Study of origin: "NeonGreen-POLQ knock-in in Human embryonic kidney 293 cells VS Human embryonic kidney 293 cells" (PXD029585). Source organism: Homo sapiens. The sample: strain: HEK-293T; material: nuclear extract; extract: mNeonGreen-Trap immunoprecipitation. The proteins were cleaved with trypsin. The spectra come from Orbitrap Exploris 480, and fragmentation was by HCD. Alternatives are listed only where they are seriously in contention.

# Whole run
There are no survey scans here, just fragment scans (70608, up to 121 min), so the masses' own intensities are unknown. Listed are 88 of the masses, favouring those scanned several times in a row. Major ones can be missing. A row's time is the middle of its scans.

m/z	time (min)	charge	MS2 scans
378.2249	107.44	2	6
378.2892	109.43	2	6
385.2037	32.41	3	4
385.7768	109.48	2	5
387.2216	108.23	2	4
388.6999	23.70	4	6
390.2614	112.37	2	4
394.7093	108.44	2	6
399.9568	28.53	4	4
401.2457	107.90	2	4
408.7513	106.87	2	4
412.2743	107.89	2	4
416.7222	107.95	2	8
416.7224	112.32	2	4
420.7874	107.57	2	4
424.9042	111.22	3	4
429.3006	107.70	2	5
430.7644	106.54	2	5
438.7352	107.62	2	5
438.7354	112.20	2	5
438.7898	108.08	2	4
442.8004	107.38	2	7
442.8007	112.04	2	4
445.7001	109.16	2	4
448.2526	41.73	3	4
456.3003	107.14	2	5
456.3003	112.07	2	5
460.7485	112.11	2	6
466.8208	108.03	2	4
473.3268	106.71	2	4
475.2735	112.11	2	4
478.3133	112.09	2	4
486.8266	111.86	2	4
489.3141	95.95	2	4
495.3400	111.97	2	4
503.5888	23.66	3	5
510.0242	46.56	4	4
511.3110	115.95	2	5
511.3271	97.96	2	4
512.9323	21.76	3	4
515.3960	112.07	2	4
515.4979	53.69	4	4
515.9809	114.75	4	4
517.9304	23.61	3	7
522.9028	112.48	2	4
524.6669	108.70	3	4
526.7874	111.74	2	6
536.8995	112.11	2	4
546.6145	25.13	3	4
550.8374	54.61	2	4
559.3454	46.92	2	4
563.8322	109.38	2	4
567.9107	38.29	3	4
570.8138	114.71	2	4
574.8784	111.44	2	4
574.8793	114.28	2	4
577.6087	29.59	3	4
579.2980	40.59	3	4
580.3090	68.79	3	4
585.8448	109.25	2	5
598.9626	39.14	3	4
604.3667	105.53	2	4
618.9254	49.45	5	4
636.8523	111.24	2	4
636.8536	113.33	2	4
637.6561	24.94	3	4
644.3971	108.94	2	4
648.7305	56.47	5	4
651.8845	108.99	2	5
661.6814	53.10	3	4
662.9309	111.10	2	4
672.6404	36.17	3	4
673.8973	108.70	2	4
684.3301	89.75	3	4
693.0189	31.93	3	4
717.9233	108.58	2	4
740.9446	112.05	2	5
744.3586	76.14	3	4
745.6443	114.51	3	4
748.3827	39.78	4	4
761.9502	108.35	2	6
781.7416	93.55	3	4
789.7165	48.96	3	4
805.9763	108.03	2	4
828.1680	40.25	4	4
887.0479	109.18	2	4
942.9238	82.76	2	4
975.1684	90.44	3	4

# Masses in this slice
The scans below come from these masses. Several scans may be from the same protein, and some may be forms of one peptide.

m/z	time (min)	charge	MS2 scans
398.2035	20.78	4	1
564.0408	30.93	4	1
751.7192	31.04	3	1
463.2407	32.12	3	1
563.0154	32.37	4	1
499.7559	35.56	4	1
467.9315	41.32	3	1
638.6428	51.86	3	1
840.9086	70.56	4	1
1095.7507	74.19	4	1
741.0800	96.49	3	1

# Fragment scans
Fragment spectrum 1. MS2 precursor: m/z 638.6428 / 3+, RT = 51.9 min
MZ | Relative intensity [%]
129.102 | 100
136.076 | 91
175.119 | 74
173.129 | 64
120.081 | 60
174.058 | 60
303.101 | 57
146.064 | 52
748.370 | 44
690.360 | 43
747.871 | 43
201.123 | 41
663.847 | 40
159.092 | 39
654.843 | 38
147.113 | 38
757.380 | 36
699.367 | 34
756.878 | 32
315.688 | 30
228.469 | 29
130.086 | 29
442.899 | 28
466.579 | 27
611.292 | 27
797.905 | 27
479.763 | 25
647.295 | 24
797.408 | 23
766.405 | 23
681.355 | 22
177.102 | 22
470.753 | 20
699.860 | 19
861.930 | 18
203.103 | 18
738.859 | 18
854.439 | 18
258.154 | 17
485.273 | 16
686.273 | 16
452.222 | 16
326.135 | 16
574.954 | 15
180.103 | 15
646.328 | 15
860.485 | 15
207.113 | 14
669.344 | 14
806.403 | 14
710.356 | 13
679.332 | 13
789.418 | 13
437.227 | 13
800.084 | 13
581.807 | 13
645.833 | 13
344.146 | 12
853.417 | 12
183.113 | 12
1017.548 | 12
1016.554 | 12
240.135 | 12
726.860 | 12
Ranked matches: {"(ac)-MEVDAPGVDGRDGLRER": 0.99}
Explained peaks: 146.064 (a1), 174.058 (b1), 175.119 (y1), 303.101 (b2), 315.688 (y5++), 326.135 (internal EVD-H2O), 344.146 (internal EVD), 470.753 (y8-H2O++), 479.763 (y8++), 654.843 (y12-H2O++), 663.847 (y12++), 690.360 (y13-H2O++), 699.367 (y13++), 747.871 (y14-H2O++), 748.370 (y14-NH3++), 756.878 (y14++), 757.380 (y14++ M+1), 797.408 (y15-H2O++), 797.905 (y15-NH3++), 861.930 (y16-H2O++)

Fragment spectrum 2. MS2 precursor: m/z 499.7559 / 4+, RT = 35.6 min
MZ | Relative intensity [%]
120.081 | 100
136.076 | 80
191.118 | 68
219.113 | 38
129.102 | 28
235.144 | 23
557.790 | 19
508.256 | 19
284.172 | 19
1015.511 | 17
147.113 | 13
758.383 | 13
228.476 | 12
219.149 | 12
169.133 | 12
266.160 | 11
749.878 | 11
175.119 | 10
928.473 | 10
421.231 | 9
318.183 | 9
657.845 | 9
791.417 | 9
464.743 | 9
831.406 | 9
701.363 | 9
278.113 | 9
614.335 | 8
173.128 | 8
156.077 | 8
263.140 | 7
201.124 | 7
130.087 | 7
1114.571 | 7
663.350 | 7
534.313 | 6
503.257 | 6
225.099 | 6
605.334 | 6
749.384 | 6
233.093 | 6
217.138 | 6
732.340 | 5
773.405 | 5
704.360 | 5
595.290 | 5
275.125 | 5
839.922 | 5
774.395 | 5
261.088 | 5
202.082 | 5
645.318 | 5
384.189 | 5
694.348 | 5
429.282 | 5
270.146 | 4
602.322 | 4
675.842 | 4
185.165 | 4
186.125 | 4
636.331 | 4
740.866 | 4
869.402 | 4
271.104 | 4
Ranked matches: {"AFVYNSSLVSHQEIHHK": 0.99}
Explained peaks: 120.081 (immonium F), 129.102 (y1-H2O), 130.087 (y1-NH3), 136.076 (immonium Y), 147.113 (y1), 173.128 (internal SL-CO), 191.118 (a2), 201.124 (internal SL), 202.082 (internal NS), 219.113 (b2), 225.099 (internal SH), 235.144 (internal VY-CO), 263.140 (internal VY), 266.160 (y2-H2O), 275.125 (internal HH), 278.113 (internal YN), 284.172 (y2), 318.183 (b3), 421.231 (y3), 464.743 (y7++), 508.256 (y8++), 534.313 (y4), 557.790 (y9++), 595.290 (b5), 605.334 (y10-H2O++), 614.335 (y10++), 657.845 (y11++), 663.350 (y5), 701.363 (y12++), 749.384 (y13-H2O++), 749.878 (y13-NH3++), 758.383 (y13++), 773.405 (y6-H2O), 774.395 (y6-NH3), 791.417 (y6), 831.406 (y14-NH3++), 839.922 (y14++), 928.473 (y7), 1015.511 (y8), 1114.571 (y9)

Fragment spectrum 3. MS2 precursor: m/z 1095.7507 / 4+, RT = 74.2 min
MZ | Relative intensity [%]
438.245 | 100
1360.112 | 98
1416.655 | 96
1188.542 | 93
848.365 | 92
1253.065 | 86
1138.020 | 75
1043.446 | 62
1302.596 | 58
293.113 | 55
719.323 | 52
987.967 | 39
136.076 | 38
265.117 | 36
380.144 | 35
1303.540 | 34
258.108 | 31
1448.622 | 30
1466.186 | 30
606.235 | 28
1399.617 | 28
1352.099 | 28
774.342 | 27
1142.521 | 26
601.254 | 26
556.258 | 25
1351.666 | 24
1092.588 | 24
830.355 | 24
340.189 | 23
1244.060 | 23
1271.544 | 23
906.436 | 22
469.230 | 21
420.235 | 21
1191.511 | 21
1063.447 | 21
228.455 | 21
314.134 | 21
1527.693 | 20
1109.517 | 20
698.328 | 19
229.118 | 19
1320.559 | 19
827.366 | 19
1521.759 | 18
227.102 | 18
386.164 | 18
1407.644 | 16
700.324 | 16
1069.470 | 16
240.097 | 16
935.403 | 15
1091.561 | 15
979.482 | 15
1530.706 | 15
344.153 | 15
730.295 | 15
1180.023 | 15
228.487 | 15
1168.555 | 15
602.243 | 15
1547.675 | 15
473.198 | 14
Ranked matches: {"YESPELESQQEQVLDVETGNEYGNLKQEVSEEMEPHGK as its M+1 isotope": 0.99}
Explained peaks: 136.076 (immonium Y), 227.102 (internal PE), 229.118 (internal LD), 240.097 (internal QE-H2O), 258.108 (internal QE), 265.117 (a2), 293.113 (b2), 314.134 (internal ESP), 340.189 (internal PEL), 380.144 (b3), 386.164 (internal QQE), 420.235 (y4-H2O), 438.245 (y4), 469.230 (internal PELE), 473.198 (internal ESQQ), 556.258 (internal PELES), 606.235 (b5), 698.328 (y6), 719.323 (b6), 827.366 (y7), 830.355 (b7-H2O), 848.365 (b7), 906.436 (y16++), 935.403 (b8), 987.967 (y17++), 1043.446 (y9), 1063.447 (b9), 1109.517 (y19++), 1138.020 (y20++), 1142.521 (y10), 1180.023 (y21-NH3++), 1188.542 (y21++), 1191.511 (b10), 1244.060 (y22-H2O++), 1253.065 (y22++), 1271.544 (y11), 1302.596 (y23++), 1303.540 (b11-NH3), 1320.559 (b11), 1360.112 (y24++), 1399.617 (y12), 1407.644 (y25-H2O++), 1416.655 (y25++), 1448.622 (b12), 1466.186 (y26++), 1527.693 (y13), 1547.675 (b13)

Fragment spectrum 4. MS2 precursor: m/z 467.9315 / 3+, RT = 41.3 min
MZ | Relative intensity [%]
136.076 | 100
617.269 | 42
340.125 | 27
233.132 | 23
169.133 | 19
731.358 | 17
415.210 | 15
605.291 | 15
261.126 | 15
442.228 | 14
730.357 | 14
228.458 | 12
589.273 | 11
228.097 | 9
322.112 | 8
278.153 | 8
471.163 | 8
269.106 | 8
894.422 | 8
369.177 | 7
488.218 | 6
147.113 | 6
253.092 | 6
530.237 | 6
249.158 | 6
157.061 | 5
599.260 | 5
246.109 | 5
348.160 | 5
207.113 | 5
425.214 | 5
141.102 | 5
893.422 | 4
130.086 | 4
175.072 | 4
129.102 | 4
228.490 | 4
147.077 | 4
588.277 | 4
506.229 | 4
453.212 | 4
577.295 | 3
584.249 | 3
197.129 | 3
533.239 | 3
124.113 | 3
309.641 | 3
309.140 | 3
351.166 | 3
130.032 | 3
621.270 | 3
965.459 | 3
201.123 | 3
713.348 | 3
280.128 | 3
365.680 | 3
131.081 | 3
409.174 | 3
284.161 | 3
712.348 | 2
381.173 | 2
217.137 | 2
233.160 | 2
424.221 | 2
Ranked matches: {"QEMVIEVKAIGGK": 0.85, "something unlisted": 0.15}
Explained peaks: 129.102 (y1-H2O), 130.086 (y1-NH3), 131.081 (y3++), 147.113 (y1), 488.218 (b4), 730.357 (b6)
Likely also present: M(ox)LSSAYISDHMK (3+), giving 261.126 (b2), 278.153 (y2), 348.160 (b3), 415.210 (y3), 506.229 (b5), 530.237 (y4), 617.269 (y5), 893.422 (y7)

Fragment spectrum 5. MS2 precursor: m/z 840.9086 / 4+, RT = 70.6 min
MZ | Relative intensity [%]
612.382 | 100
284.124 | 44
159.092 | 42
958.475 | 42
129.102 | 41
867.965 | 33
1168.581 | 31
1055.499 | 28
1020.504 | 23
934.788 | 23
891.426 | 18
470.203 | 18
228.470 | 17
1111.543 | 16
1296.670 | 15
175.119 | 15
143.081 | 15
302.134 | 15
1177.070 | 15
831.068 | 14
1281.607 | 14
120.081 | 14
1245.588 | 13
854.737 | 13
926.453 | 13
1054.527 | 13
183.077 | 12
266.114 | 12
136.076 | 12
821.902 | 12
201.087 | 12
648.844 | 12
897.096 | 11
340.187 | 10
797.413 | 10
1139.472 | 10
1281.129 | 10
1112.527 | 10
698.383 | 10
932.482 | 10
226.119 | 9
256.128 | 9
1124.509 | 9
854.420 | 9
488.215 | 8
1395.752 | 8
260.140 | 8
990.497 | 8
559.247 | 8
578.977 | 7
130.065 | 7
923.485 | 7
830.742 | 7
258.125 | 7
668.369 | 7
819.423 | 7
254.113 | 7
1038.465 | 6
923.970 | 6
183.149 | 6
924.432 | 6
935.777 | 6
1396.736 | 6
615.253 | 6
Ranked matches: {"(ac)-ASTWAIQAHMDQDEPLEVKIEEEKYTTR": 0.99}
Explained peaks: 136.076 (immonium Y), 159.092 (immonium W), 175.119 (y1), 183.077 (b2-H2O), 201.087 (b2), 258.125 (internal WA), 284.124 (b3-H2O), 302.134 (b3), 340.187 (internal EPL), 470.203 (b4-H2O), 488.215 (b4), 559.247 (b5), 578.977 (y14+++), 648.844 (y10++), 668.369 (y5), 698.383 (y11++), 797.413 (y6), 830.742 (y20+++), 854.420 (y21+++), 867.965 (y14++), 897.096 (y22+++), 923.485 (y15-H2O++), 923.970 (y15-NH3++), 926.453 (y7), 932.482 (y15++), 934.788 (y23+++), 958.475 (y24+++), 990.497 (b9-H2O), 1020.504 (y25+++), 1038.465 (y8-NH3), 1055.499 (y8), 1111.543 (y18++), 1168.581 (y9), 1177.070 (y19++), 1245.588 (y20++), 1281.129 (y21++), 1296.670 (y10), 1395.752 (y11)

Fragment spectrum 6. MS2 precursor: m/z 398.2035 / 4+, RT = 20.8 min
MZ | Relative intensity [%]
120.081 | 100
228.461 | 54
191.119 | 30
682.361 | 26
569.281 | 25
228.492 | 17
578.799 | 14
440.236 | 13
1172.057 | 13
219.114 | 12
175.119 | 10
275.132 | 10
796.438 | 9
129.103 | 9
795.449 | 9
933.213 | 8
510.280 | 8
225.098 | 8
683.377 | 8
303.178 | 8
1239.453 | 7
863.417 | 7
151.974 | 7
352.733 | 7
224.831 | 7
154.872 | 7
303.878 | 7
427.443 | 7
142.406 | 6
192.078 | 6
Ranked matches: {"AFSQHSHLIEHQR": 0.99}
Explained peaks: 120.081 (immonium F), 175.119 (y1), 191.119 (a2), 219.114 (b2), 225.098 (internal HS), 303.178 (y2), 440.236 (y3), 510.280 (y8++), 569.281 (y4), 578.799 (y9++), 682.361 (y5), 795.449 (y6)

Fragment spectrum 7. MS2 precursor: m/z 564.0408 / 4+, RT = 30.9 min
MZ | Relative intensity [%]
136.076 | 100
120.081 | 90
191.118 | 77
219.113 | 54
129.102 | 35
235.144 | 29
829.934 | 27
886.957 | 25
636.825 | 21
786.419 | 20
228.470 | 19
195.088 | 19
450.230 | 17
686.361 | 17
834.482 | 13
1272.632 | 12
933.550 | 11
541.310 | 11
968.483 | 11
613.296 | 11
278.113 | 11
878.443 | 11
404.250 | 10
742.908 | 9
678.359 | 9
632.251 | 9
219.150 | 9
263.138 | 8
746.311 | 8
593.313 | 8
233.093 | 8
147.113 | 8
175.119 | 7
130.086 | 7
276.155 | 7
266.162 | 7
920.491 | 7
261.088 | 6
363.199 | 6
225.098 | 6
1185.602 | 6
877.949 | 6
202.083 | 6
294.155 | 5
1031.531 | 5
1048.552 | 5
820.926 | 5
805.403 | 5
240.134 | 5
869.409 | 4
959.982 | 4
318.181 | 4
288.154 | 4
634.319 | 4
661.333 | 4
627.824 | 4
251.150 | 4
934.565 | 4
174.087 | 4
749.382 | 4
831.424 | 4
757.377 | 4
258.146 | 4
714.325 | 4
Compared with scan 2, the neutral mass is about 257.14 Da heavier. Recurring here: scan 2's b2, b3 and y1. Shifted by that mass: scan 2's y2 to 541.310 (y4 here), y3 to 678.359 (y5 here), y5 to 920.491 (y7 here), y6 to 1048.552 (y8 here), y7 to 1185.602 (y9 here).
Ranked matches: {"AFVYNSSLVSHQEIHHKEK": 0.99}
Explained peaks: 120.081 (immonium F), 129.102 (y1-H2O), 130.086 (y1-NH3), 136.076 (immonium Y), 147.113 (y1), 174.087 (internal NS-CO), 191.118 (a2), 202.083 (internal NS), 219.113 (b2), 225.098 (internal SH), 235.144 (internal VY-CO), 251.150 (internal IH), 258.146 (y2-H2O), 263.138 (internal VY), 266.162 (internal HK), 276.155 (y2), 278.113 (internal YN), 288.154 (internal SSL), 318.181 (b3), 404.250 (y3), 541.310 (y4), 593.313 (y9++), 627.824 (y10-H2O++), 636.825 (y10++), 661.333 (y5-NH3), 678.359 (y5), 686.361 (y11++), 742.908 (y12++), 786.419 (y13++), 820.926 (y14-H2O++), 829.934 (y14++), 877.949 (y15-H2O++), 878.443 (y15-NH3++), 886.957 (y15++), 920.491 (y7), 959.982 (y16-NH3++), 968.483 (y16++), 1031.531 (y8-NH3), 1048.552 (y8), 1185.602 (y9), 1272.632 (y10)

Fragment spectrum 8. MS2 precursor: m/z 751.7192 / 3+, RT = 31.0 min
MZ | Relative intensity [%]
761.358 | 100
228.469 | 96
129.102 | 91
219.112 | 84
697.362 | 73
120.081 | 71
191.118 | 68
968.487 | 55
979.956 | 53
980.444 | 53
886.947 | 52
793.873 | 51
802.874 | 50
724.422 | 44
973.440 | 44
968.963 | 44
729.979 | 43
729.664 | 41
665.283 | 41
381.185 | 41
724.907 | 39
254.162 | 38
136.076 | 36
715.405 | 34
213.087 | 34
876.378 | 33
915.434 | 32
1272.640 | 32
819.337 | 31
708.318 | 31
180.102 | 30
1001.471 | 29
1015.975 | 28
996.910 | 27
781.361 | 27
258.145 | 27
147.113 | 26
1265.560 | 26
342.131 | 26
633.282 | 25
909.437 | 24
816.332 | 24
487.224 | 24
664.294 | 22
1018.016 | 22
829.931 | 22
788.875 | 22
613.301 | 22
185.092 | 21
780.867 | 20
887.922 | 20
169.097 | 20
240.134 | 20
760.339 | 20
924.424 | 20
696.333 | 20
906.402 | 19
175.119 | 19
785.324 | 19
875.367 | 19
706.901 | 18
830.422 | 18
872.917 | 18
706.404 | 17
The same neutral mass as scan 7, at another charge and at about the same time. Recurring here: scan 7's b2, y1, y10, y14++, y15++ and y16++.
Ranked matches: {"AFVYNSSLVSHQEIHHKEK": 0.90}
Explained peaks: 120.081 (immonium F), 129.102 (y1-H2O), 136.076 (immonium Y), 147.113 (y1), 191.118 (a2), 219.112 (b2), 258.145 (y2-H2O), 665.283 (b6-NH3), 829.931 (y14++), 886.947 (y15++), 968.487 (y16++), 1018.016 (y17++), 1272.640 (y10)

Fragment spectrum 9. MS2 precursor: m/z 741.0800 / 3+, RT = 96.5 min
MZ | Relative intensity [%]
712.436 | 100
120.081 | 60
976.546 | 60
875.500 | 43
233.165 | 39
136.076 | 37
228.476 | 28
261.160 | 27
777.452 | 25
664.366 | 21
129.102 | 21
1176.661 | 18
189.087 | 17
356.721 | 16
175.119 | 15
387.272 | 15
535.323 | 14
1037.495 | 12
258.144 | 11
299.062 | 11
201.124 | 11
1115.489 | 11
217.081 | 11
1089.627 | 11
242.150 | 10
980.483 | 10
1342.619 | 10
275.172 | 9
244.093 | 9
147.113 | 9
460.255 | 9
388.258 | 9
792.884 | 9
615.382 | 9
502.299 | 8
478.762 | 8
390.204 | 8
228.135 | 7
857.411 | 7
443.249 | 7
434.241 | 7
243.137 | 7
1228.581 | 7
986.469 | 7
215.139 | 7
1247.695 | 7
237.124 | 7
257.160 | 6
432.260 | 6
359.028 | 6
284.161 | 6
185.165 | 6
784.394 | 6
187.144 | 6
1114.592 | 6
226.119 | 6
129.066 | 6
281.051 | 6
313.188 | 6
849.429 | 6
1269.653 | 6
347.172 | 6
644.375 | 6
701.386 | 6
Ranked matches: {"LFAGALAGTTAASLTYPLDLVR": 0.99}
Explained peaks: 120.081 (immonium F), 129.066 (internal AG), 136.076 (immonium Y), 175.119 (y1), 187.144 (internal LT-CO), 201.124 (internal SL), 215.139 (internal LT), 233.165 (a2), 242.150 (internal GAL), 243.137 (y4-NH3++), 257.160 (y2-NH3), 261.160 (b2), 313.188 (internal AGAL), 347.172 (internal FAGA), 356.721 (y6++), 387.272 (y3), 432.260 (a5), 460.255 (b5), 502.299 (y4), 615.382 (y5), 644.375 (b7), 712.436 (y6), 875.500 (y7), 976.546 (y8), 1089.627 (y9), 1114.592 (b13-H2O), 1176.661 (y10), 1247.695 (y11)
Likely also present: SENERLQEELNKNLFDNLIEFLQK (4+), giving 147.113 (y1), 217.081 (b2), 275.172 (y2), 388.258 (y3), 535.323 (y4), 664.366 (y5), 777.452 (y6), 857.411 (b7), 1115.489 (b9), 1228.581 (b10), 1342.619 (b11)

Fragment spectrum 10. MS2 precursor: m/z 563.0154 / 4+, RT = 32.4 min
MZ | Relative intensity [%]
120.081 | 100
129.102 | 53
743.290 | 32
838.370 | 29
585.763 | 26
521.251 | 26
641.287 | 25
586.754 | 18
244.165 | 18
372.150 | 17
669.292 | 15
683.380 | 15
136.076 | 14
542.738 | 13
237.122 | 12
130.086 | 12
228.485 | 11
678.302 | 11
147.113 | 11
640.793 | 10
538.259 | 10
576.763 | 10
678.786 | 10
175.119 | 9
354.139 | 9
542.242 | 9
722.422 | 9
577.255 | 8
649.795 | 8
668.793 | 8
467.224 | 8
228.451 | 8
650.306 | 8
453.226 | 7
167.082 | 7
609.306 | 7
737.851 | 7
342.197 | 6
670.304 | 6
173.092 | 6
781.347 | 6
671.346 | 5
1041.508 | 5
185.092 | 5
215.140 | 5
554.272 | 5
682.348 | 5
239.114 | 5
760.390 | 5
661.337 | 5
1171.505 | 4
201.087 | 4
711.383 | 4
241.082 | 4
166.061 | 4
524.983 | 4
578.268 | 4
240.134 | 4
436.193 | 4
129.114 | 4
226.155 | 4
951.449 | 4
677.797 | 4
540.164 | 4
Ranked matches: {"SEHLAAGDGLQEGGEDGPREPK": 0.99}
Explained peaks: 129.102 (y1-H2O), 129.114 (immonium R), 130.086 (y1-NH3), 147.113 (y1), 226.155 (y2-H2O), 244.165 (y2), 342.197 (y6++), 354.139 (b3), 372.150 (internal QEGG), 467.224 (b4), 521.251 (y10++), 538.259 (b5), 576.763 (y11-H2O++), 577.255 (y11-NH3++), 585.763 (y11++), 609.306 (b6), 640.793 (y12-H2O++), 641.287 (y12-NH3++), 649.795 (y12++), 669.292 (b20+++), 683.380 (y6), 781.347 (b8), 838.370 (b9), 951.449 (b10), 1041.508 (y10)

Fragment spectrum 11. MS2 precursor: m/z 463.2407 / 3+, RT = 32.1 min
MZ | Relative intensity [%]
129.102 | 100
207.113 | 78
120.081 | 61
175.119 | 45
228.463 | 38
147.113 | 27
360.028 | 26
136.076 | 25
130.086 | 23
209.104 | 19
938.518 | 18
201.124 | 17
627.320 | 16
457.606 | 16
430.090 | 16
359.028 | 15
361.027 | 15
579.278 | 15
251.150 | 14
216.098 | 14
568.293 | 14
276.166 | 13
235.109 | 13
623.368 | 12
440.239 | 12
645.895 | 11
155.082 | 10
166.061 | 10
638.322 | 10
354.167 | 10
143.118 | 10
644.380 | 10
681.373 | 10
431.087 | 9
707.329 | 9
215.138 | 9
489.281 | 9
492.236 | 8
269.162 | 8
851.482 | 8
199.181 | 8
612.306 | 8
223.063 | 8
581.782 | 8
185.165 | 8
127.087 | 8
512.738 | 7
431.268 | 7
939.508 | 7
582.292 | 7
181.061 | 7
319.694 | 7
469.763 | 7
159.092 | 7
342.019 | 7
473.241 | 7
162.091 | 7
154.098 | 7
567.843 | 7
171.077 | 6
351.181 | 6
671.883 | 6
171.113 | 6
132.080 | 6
Ranked matches: {"SFSQSGLIQHQR": 0.99}
Explained peaks: 120.081 (immonium F), 175.119 (y1), 207.113 (a2), 235.109 (b2), 440.239 (y3), 469.763 (y8++), 568.293 (y4), 681.373 (y5), 707.329 (b7), 851.482 (y7), 938.518 (y8)

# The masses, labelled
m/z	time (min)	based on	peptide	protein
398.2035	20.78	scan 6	AFSQHSHLIEHQR	ZSCAN12
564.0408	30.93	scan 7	AFVYNSSLVSHQEIHHKEK	ZSCAN12
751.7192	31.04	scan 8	AFVYNSSLVSHQEIHHKEK	ZSCAN12
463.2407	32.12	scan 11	SFSQSGLIQHQR	ZSCAN12
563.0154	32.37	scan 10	SEHLAAGDGLQEGGEDGPREPK	ZSWIM9
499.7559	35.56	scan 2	AFVYNSSLVSHQEIHHK	ZSCAN12
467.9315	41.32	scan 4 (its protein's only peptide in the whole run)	QEMVIEVKAIGGK	ARHGEF17 (rests on one peptide)
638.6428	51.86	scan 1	(ac)-MEVDAPGVDGRDGLRER	ARLN
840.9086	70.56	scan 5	(ac)-ASTWAIQAHMDQDEPLEVKIEEEKYTTR	ZSCAN12
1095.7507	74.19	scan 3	YESPELESQQEQVLDVETGNEYGNLKQEVSEEMEPHGK as its M+1 isotope	ZSCAN12
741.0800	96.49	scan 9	LFAGALAGTTAASLTYPLDLVR	SLC25A42

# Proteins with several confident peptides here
- Scans 2, 3, 5, 6, 7, 8 and 11: 6 peptides of Zinc finger and SCAN domain-containing protein 12 (ZSCAN12, O43309). These scans cover residues 2-29, 171-208, 282-294, 422-440 and 450-461 of its 611 residues.